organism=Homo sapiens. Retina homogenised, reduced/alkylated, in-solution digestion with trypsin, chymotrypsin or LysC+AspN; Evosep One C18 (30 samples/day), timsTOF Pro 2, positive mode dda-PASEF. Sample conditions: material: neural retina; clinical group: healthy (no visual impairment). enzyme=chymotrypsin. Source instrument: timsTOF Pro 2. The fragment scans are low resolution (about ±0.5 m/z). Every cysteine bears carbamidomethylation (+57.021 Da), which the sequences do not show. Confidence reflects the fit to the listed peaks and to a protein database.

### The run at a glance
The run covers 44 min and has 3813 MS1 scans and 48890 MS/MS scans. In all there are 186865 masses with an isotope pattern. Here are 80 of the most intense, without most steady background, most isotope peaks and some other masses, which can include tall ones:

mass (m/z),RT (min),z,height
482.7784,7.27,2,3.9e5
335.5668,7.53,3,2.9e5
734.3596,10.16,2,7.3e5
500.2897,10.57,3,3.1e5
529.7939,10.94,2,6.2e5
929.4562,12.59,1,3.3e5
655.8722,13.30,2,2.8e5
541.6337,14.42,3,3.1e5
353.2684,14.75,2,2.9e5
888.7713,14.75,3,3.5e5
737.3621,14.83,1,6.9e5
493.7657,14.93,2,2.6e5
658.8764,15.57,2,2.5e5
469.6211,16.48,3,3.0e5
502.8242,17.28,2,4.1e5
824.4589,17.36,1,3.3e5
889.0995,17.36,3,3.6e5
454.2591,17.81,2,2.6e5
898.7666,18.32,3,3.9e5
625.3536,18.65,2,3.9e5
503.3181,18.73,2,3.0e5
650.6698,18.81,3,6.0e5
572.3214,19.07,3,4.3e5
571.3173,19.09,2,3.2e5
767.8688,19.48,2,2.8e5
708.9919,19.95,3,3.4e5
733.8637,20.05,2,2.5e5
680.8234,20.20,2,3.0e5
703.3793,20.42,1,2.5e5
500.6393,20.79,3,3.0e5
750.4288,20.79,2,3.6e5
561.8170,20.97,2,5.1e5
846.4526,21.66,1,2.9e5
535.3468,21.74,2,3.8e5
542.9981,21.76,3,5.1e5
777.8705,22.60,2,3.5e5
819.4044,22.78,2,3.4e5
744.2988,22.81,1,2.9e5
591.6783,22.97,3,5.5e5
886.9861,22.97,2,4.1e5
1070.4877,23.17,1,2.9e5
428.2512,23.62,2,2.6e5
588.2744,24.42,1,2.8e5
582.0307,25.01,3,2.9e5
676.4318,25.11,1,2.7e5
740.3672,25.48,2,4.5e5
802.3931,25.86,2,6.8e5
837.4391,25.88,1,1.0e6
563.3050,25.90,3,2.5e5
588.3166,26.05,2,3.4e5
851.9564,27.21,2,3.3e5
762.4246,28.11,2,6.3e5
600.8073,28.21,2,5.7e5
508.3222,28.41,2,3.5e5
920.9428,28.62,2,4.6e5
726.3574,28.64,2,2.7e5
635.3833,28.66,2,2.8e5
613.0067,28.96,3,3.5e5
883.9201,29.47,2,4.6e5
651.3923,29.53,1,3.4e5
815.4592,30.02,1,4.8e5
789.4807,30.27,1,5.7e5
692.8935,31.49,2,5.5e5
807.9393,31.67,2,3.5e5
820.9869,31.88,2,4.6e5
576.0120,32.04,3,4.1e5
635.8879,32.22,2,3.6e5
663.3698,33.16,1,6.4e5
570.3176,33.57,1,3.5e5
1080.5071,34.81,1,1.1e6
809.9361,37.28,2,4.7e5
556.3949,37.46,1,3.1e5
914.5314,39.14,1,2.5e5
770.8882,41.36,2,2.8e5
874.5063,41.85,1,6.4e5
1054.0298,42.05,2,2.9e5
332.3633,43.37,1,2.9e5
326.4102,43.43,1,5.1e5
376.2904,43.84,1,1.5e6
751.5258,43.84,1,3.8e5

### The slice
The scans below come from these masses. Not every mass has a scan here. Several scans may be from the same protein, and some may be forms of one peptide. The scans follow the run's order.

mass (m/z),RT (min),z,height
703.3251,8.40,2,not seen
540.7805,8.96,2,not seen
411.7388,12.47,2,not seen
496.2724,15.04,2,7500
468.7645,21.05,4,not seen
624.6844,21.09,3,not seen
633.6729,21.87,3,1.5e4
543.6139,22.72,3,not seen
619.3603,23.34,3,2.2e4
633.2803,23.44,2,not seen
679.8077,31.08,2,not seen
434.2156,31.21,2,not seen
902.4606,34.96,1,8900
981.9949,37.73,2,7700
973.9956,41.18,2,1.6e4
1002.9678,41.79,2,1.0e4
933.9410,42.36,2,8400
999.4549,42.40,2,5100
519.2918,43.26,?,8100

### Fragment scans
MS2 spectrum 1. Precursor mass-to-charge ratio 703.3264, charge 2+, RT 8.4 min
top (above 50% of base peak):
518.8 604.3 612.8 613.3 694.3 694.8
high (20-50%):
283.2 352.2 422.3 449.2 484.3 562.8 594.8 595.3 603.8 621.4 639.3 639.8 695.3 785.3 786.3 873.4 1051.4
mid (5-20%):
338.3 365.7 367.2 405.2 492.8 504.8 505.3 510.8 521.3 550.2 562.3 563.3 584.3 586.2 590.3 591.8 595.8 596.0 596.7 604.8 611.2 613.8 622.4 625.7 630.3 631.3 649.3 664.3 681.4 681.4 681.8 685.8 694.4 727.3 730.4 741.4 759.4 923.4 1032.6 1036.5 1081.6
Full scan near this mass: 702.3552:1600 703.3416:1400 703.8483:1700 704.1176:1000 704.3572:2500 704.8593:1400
Call: KNLQHHDYSTY
Certainty: 99%
Protein: NADH dehydrogenase [ubiquinone] flavoprotein 3, mitochondrial (NDUFV3, P56181)
Ions assigned:
283.2,y2
338.3,b3-H2O
352.2,y3-H2O
484.3,b4
518.8,b8++
612.8,b10++
621.4,b5
622.4,b5 isotope
639.3,y10++
694.3,p-H2O++
741.4,b6-NH3
785.3,y6
873.4,b7
1036.5,b8

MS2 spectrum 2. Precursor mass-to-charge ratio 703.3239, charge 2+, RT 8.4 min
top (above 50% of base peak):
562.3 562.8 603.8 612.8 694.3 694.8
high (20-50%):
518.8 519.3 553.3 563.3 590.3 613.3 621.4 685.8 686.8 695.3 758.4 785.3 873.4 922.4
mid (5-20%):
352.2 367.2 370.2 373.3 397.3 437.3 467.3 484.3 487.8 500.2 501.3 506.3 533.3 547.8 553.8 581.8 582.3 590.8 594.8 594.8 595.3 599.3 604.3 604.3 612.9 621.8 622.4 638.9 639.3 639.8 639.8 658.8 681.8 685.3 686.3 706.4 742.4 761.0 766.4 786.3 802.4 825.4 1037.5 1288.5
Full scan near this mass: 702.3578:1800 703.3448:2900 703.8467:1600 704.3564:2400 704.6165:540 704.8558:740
Same precursor as scan 1 and at about the same time. The peaks in common include scan 1's b4, b5, b7, b8++, b10++, y6 and y10++.
Call: KNLQHHDYSTY
Certainty: 99%
Protein: NADH dehydrogenase [ubiquinone] flavoprotein 3, mitochondrial (NDUFV3, P56181)
Ions assigned:
352.2,y3-H2O
370.2,y3
437.3,b7++
467.3,b4-NH3
484.3,b4
518.8,b8++
533.3,y4
562.3,b9++
582.3,y9++
604.3,b5-NH3
612.8,b10++
621.4,b5
639.3,y10++
694.3,p-H2O++
758.4,b6
785.3,y6
786.3,y6 isotope
873.4,b7
922.4,y7

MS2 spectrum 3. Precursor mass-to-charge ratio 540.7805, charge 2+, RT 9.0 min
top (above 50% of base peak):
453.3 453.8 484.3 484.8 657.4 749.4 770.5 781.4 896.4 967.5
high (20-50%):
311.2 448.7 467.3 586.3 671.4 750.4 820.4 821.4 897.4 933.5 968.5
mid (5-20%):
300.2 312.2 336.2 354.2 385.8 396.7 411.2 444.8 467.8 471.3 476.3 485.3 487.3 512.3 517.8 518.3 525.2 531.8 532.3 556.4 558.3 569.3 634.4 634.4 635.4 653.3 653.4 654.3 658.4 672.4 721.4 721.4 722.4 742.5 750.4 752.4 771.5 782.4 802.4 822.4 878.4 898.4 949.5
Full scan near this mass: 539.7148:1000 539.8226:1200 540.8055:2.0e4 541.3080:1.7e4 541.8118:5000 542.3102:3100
Call: IADKKDVYE
Certainty: 99%
Protein: Acyl carrier protein, mitochondrial (NDUFAB1, O14561)
Ions assigned:
300.2,b3
311.2,y2
336.2,b6++
385.8,b7++
411.2,b4-NH3
448.7,y7++
484.3,y8++
525.2,y4
531.8,p-H2O++
556.4,b5
653.3,y5
654.3,b6-NH3
671.4,b6
672.4,b6 isotope
742.5,a7
752.4,b7-H2O
770.5,b7
771.5,b7 isotope
781.4,y6
782.4,y6 isotope
878.4,y7-H2O
896.4,y7
897.4,y7 isotope
933.5,b8
949.5,y8-H2O
967.5,y8
968.5,y8 isotope

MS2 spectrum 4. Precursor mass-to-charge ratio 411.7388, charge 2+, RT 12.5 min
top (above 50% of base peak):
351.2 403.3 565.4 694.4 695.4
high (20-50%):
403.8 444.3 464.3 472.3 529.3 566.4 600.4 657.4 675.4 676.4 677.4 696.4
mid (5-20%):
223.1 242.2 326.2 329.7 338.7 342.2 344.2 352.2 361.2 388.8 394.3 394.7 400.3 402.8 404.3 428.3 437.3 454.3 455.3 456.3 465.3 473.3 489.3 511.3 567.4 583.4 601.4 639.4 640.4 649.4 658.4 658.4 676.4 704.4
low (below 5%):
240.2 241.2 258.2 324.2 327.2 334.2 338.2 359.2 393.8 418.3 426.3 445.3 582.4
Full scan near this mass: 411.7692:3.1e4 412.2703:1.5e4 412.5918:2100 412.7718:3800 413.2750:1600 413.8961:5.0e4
Call: KETIKGF
Certainty: 99%
Protein: ATP synthase F(1) complex subunit beta, mitochondrial (ATP5F1B, P06576)
Ions assigned:
223.1,y2
240.2,b2-H2O
241.2,b2-NH3
258.2,b2
334.2,y3-NH3
342.2,b3-NH3
351.2,y3
352.2,y3 isotope
359.2,b3
444.3,a4
454.3,b4-H2O
464.3,y4
472.3,b4
473.3,b4 isotope
565.4,y5
566.4,y5 isotope
582.4,b5-H2O
583.4,b5-NH3
600.4,b5
601.4,b5 isotope
639.4,b6-H2O
657.4,b6
658.4,b6 isotope
694.4,y6
695.4,y6 isotope

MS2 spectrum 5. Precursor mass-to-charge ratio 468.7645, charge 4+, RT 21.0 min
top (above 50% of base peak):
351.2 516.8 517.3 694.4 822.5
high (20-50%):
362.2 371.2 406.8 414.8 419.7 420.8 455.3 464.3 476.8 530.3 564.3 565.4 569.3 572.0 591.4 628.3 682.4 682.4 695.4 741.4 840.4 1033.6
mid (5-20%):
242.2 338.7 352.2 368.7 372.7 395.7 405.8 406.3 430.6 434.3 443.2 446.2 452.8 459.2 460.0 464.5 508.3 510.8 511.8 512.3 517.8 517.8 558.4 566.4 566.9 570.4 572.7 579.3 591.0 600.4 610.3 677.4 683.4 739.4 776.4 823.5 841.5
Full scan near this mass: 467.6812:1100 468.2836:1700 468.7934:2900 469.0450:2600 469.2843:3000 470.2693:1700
Relative to scan 4, the neutral mass is about 1049.57 Da heavier. The peaks in common include that scan's y3, y4, y5 and y6.
Call: TGHM[Oxidation]GKLVPLKETIKGF
Certainty: 99%
Protein: ATP synthase F(1) complex subunit beta, mitochondrial (ATP5F1B, P06576)
Ions assigned:
351.2,y3
352.2,y3 isotope
371.2,b7++
420.8,b8++
443.2,b4
464.3,y4
516.8,y9++
565.4,y5
610.3,b6-H2O
628.3,b6
677.4,y6-NH3
694.4,y6
695.4,y6 isotope
741.4,b7
822.5,y7
823.5,y7 isotope
840.4,b8
841.5,b8 isotope

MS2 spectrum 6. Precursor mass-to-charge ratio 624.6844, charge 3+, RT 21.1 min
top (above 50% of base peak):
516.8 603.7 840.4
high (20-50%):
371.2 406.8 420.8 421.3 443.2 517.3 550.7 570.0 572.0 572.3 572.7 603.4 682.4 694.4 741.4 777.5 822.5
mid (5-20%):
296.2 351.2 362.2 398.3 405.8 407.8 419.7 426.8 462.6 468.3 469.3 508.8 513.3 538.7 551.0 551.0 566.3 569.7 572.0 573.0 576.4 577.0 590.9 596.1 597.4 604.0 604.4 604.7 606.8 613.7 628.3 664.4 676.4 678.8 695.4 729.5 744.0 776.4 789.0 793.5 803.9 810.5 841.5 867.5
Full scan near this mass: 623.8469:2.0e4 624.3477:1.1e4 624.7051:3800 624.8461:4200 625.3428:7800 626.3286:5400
The same neutral mass as scan 5, at another charge and at about the same time. The peaks in common include scan 5's b7, b7++, b8, b8++, y3, y6, y7 and y9++.
Call: TGHM[Oxidation]GKLVPLKETIKGF
Certainty: 99%
Protein: ATP synthase F(1) complex subunit beta, mitochondrial (ATP5F1B, P06576)
Ions assigned:
296.2,b3
351.2,y3
371.2,b7++
420.8,b8++
443.2,b4
468.3,y8++
469.3,b9++
516.8,y9++
572.3,y15+++
628.3,b6
676.4,y6-H2O
694.4,y6
695.4,y6 isotope
741.4,b7
789.0,y14++
822.5,y7
840.4,b8
841.5,b8 isotope

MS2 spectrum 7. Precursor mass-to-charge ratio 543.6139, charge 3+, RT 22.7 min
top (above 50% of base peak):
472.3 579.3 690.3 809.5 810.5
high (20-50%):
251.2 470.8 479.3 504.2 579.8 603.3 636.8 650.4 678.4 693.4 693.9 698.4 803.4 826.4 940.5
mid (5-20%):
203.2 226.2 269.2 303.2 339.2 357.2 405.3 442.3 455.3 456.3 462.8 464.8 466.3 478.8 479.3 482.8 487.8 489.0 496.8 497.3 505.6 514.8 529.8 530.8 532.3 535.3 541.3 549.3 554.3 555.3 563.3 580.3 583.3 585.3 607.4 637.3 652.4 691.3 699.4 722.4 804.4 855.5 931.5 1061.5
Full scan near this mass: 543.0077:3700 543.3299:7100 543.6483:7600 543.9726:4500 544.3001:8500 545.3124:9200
Call: DKIDPEKLSVNSHF
Certainty: 99%
Protein: Acyl carrier protein, mitochondrial (NDUFAB1, O14561)
Ions assigned:
226.2,b2-H2O
303.2,y2
339.2,b3-H2O
357.2,b3
455.3,b4-NH3
466.3,y8++
472.3,b4
504.2,y4
541.3,a5
563.3,b10++
579.3,y10++
585.3,y5-H2O
603.3,y5
636.8,y11++
690.3,y6
691.3,y6 isotope
693.4,y12++
698.4,b6
699.4,b6 isotope
803.4,y7
804.4,y7 isotope
826.4,b7
931.5,y8

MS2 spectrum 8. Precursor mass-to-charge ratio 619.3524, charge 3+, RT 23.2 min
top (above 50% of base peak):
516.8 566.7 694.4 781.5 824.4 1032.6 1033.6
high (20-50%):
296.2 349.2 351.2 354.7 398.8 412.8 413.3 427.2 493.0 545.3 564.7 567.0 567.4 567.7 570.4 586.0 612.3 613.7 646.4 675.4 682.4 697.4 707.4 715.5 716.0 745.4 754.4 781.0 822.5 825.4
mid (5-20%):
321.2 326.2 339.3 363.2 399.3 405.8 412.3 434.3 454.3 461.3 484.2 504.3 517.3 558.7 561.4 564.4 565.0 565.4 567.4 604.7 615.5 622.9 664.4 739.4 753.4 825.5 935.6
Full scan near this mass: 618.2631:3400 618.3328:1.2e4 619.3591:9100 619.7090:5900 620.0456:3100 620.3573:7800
Against scan 5, this peptide measures about 15.99 Da lighter. Shared peaks include scan 5's y3, y5, y6, y7 and y9++. Shifted by that mass, divided by the ion's charge: that scan's b4 to 427.2, b6 to 612.3, b7++ to 363.2, b8 to 824.4, b8++ to 412.8.
Call: TGHMGKLVPLKETIKGF
Certainty: 99%
Protein: ATP synthase F(1) complex subunit beta, mitochondrial (ATP5F1B, P06576)
Ions assigned:
296.2,b3
351.2,y3
363.2,b7++
412.8,b8++
427.2,b4
461.3,b9++
484.2,b5
516.8,y9++
545.3,b15+++
564.7,b16+++
565.4,y5
566.7,y10++ or y15+++
586.0,y16+++
612.3,b6
622.9,y11++
646.4,b12++
694.4,y6
707.4,b7-H2O
715.5,y13++
753.4,b14++
781.0,y14++
822.5,y7
824.4,b8
825.4,b8 isotope
935.6,y8
1032.6,y9

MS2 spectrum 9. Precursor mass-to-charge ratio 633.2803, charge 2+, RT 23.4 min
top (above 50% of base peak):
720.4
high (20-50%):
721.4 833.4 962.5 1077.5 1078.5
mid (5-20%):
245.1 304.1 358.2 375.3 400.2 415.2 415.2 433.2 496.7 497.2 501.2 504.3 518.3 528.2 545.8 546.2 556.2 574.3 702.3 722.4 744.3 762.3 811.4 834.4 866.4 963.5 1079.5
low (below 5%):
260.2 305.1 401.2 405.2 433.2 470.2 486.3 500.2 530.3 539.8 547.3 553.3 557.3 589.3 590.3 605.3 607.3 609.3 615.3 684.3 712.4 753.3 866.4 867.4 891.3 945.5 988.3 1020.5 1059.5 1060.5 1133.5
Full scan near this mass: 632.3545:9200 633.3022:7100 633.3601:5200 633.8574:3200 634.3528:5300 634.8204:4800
Call: GMDELSEEDKL
Certainty: 99%
Protein: ATP synthase F(1) complex subunit beta, mitochondrial (ATP5F1B, P06576)
Ions assigned:
260.2,y2
304.1,b3
358.2,y3-NH3
375.3,y3
405.2,a4
415.2,b4-H2O
433.2,b4
486.3,y4-H2O
504.3,y4
518.3,a5
528.2,b5-H2O
546.2,b5
547.3,b5 isotope
702.3,y6-H2O
720.4,y6
721.4,y6 isotope
744.3,b7-H2O
762.3,b7
833.4,y7
834.4,y7 isotope
891.3,b8
945.5,y8-NH3
962.5,y8
963.5,y8 isotope
988.3,b9-H2O
1059.5,y9-H2O
1060.5,y9-NH3
1077.5,y9
1078.5,y9 isotope

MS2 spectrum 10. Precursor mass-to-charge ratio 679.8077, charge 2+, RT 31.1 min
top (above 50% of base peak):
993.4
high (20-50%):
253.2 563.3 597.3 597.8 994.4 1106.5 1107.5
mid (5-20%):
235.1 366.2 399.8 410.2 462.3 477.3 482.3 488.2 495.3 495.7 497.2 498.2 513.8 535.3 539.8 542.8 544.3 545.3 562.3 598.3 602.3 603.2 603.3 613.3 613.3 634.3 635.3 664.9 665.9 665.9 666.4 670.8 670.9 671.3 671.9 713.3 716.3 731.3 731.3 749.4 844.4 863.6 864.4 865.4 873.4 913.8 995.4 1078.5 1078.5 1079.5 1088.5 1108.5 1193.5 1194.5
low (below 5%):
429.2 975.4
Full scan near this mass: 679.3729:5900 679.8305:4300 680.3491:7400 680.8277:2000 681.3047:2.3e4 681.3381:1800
Call: DFKATADDELSF
Certainty: 99%
Protein: Growth factor receptor-bound protein 2 (GRB2, P62993)
Ions assigned:
235.1,a2 or y2-H2O
253.2,y2
366.2,y3
462.3,b4
477.3,y4-H2O
495.3,y4
497.2,b9++
535.3,a5
539.8,y10-H2O++
545.3,b5-H2O
563.3,b5
597.3,b11++
613.3,y11-H2O++
634.3,b6
635.3,b6 isotope
670.8,p-H2O++
731.3,b7-H2O
749.4,b7
864.4,b8
975.4,b9-H2O
993.4,b9
994.4,b9 isotope
1078.5,y10-H2O or a10
1088.5,b10-H2O
1106.5,b10
1107.5,b10 isotope
1193.5,b11

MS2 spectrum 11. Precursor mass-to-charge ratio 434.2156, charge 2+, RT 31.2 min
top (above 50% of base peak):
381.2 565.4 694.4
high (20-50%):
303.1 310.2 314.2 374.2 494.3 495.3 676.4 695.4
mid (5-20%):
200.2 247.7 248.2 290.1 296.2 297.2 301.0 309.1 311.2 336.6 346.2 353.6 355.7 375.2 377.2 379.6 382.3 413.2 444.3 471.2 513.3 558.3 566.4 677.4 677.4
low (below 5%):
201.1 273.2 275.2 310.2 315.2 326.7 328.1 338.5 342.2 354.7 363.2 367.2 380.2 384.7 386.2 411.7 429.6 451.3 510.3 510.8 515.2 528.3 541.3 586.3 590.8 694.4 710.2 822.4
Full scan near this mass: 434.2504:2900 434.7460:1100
Call: [Acetyl]-MEAIAKY
Certainty: 99%
Protein: Growth factor receptor-bound protein 2 (GRB2, P62993)
Ions assigned:
247.7,y4++
275.2,a2
303.1,b2
310.2,y2
346.2,a3
363.2,y3-H2O
374.2,b3
381.2,y3
382.3,y3 isotope
494.3,y4
558.3,b5
565.4,y5
566.4,y5 isotope
694.4,y6

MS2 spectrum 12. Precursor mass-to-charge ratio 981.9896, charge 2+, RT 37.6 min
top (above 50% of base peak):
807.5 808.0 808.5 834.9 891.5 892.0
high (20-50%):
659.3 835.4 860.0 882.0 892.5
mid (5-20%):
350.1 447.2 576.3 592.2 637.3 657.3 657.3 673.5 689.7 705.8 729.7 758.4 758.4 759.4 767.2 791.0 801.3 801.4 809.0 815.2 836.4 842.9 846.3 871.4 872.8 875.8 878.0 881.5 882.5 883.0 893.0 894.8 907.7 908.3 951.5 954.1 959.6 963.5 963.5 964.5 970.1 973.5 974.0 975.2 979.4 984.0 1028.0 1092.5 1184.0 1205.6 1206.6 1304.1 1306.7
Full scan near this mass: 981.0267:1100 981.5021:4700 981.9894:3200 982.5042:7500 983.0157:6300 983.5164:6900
Call: SDM[Oxidation]PPLTLEGIQDRVLY
Certainty: 99%
Protein: Acyl carrier protein, mitochondrial (NDUFAB1, O14561)
Ions assigned:
350.1,b3
447.2,b4
657.3,b6
758.4,b7
807.5,y14++
834.9,b15++
871.4,b8
891.5,b16++
963.5,y8
1092.5,y9
1205.6,y10
1206.6,y10 isotope
1306.7,y11

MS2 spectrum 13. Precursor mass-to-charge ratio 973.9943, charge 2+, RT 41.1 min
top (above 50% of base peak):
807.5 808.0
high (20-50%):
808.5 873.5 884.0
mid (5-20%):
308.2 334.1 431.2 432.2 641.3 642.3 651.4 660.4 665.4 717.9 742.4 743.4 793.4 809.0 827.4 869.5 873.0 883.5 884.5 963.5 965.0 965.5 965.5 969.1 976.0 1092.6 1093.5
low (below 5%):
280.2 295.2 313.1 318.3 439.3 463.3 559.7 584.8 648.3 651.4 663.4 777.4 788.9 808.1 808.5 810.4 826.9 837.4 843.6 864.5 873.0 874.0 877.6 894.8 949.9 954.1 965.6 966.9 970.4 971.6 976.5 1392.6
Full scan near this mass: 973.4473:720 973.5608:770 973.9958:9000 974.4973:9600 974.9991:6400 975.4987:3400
Compared with scan 12, this peptide measures about 15.99 Da lighter. Shared peaks include scan 12's y8, y9 and y14++. Shifted by that mass, divided by the ion's charge: scan 12's b3 to 334.1, b4 to 431.2, b6 to 641.3, b7 to 742.4, b16++ to 883.5.
Call: SDMPPLTLEGIQDRVLY
Certainty: 99%
Protein: Acyl carrier protein, mitochondrial (NDUFAB1, O14561)
Ions assigned:
295.2,y2
334.1,b3
431.2,b4
641.3,b6
642.3,b6 isotope
648.3,y5-NH3
665.4,y5
742.4,b7
793.4,y6
807.5,y14++
837.4,b8-H2O
873.0,y15++
883.5,b16++
963.5,y8
965.0,p-H2O++
1092.6,y9

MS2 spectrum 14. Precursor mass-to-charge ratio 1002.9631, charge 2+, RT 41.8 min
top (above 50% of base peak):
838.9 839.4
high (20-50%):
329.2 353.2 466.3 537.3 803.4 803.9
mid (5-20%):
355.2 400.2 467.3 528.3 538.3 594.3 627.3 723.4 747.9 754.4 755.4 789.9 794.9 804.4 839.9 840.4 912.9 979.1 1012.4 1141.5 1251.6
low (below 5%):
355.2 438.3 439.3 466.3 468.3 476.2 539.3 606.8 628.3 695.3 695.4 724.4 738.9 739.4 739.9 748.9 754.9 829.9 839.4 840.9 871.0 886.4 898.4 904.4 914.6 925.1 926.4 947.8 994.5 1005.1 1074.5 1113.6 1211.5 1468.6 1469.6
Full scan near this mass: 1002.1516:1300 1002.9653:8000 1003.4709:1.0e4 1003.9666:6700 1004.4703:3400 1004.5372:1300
Call: [Gln->pyro-Glu]-QQILAGEYDHLPEQAFY
Certainty: 99%
Protein: ATP synthase F(1) complex subunit beta, mitochondrial (ATP5F1B, P06576)
Ions assigned:
329.2,y2
353.2,b3
400.2,y3
438.3,a4
466.3,b4
528.3,y4
537.3,b5
538.3,b5 isotope
594.3,b6
695.4,a7
723.4,b7
754.4,y6
803.4,b14++
838.9,b15++
886.4,b8
912.9,b16++
1251.6,b11
1468.6,y12
1469.6,y12 isotope

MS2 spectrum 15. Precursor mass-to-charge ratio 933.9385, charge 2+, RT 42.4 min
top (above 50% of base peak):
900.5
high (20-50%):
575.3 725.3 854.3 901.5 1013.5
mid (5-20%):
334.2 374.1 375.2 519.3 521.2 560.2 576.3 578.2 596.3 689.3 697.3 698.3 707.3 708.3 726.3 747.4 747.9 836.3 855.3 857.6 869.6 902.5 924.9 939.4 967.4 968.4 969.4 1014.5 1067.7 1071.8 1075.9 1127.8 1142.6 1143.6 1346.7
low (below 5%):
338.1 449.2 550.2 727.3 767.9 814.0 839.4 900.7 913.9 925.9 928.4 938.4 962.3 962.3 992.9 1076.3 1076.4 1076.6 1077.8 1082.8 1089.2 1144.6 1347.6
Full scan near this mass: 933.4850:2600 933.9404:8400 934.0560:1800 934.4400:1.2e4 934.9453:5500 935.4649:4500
Call: EDEFGFEIPDIDAEKL
Certainty: 99%
Protein: Acyl carrier protein, mitochondrial (NDUFAB1, O14561)
Ions assigned:
374.1,b3
521.2,b4
550.2,a5
560.2,b5-H2O
575.3,y5
576.3,y5 isotope
578.2,b5
697.3,a6
707.3,b6-H2O
725.3,b6
726.3,b6 isotope
747.4,y13++
836.3,b7-H2O
854.3,b7
900.5,y8
924.9,p-H2O++
939.4,a8
967.4,b8
1013.5,y9
1014.5,y9 isotope
1142.6,y10
1143.6,y10 isotope
1346.7,y12
1347.6,y12 isotope

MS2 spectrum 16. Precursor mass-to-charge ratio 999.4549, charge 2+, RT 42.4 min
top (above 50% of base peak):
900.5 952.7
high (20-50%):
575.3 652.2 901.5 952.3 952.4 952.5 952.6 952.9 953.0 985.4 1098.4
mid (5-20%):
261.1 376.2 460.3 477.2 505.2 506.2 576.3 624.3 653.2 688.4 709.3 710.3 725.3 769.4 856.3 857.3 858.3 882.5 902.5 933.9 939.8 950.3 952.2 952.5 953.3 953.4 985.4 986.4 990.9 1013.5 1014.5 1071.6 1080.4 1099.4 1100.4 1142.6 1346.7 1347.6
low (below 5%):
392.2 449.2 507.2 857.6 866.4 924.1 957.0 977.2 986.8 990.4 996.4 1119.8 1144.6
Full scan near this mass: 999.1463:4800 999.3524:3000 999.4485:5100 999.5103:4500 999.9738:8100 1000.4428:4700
Compared with scan 15, the neutral mass is about 131.03 Da heavier. Shared peaks include scan 15's y5, y8, y9, y10 and y12. Shifted by that mass: scan 15's b3 to 505.2 (b4 here), b4 to 652.2 (b5 here), b5 to 709.3 (b6 here), b6 to 856.3 (b7 here), b7 to 985.4 (b8 here).
Call: MEDEFGFEIPDIDAEKL
Certainty: 99%
Protein: Acyl carrier protein, mitochondrial (NDUFAB1, O14561)
Ions assigned:
261.1,b2
376.2,b3
460.3,y4
477.2,a4
505.2,b4
506.2,b4 isotope
575.3,y5
576.3,y5 isotope
624.3,a5
652.2,b5
653.2,b5 isotope
688.4,y6
709.3,b6
856.3,b7
857.3,b7 isotope
882.5,y8-H2O
900.5,y8
901.5,y8 isotope
985.4,b8
990.4,p-H2O++
1013.5,y9
1080.4,b9-H2O
1098.4,b9
1099.4,b9 isotope
1142.6,y10
1346.7,y12

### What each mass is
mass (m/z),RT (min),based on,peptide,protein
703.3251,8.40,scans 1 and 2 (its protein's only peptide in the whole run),KNLQHHDYSTY,NDUFV3 (rests on one peptide)
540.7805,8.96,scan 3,IADKKDVYE,NDUFAB1
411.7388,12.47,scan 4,KETIKGF,ATP5F1B
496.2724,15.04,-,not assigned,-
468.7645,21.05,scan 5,TGHM[Oxidation]GKLVPLKETIKGF,ATP5F1B
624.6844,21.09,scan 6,TGHM[Oxidation]GKLVPLKETIKGF,ATP5F1B
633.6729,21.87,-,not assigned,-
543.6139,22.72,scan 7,DKIDPEKLSVNSHF,NDUFAB1
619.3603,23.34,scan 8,TGHMGKLVPLKETIKGF,ATP5F1B
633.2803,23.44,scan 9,GMDELSEEDKL,ATP5F1B
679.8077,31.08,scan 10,DFKATADDELSF,GRB2
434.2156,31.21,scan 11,[Acetyl]-MEAIAKY,GRB2
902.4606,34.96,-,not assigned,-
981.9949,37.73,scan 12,SDM[Oxidation]PPLTLEGIQDRVLY,NDUFAB1
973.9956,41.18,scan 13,SDMPPLTLEGIQDRVLY,NDUFAB1
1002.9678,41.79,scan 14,[Gln->pyro-Glu]-QQILAGEYDHLPEQAFY,ATP5F1B
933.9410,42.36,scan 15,EDEFGFEIPDIDAEKL,NDUFAB1
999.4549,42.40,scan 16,MEDEFGFEIPDIDAEKL,NDUFAB1
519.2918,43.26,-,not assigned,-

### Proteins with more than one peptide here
- Scans 3, 7, 12, 13, 15 and 16: 5 peptides of Acyl carrier protein, mitochondrial (NDUFAB1, O14561). These scans cover residues 69-85, 91-104, 122-138 and 148-156 of its 156 residues.
- Scans 4, 5, 6, 8, 9 and 14: 4 peptides of ATP synthase F(1) complex subunit beta, mitochondrial (ATP5F1B, P06576). These scans cover residues 442-452 and 475-508 of its 529 residues.
- Scans 10 and 11: 2 peptides of Growth factor receptor-bound protein 2 (GRB2, P62993). These scans cover residues 1-19 of its 217 residues.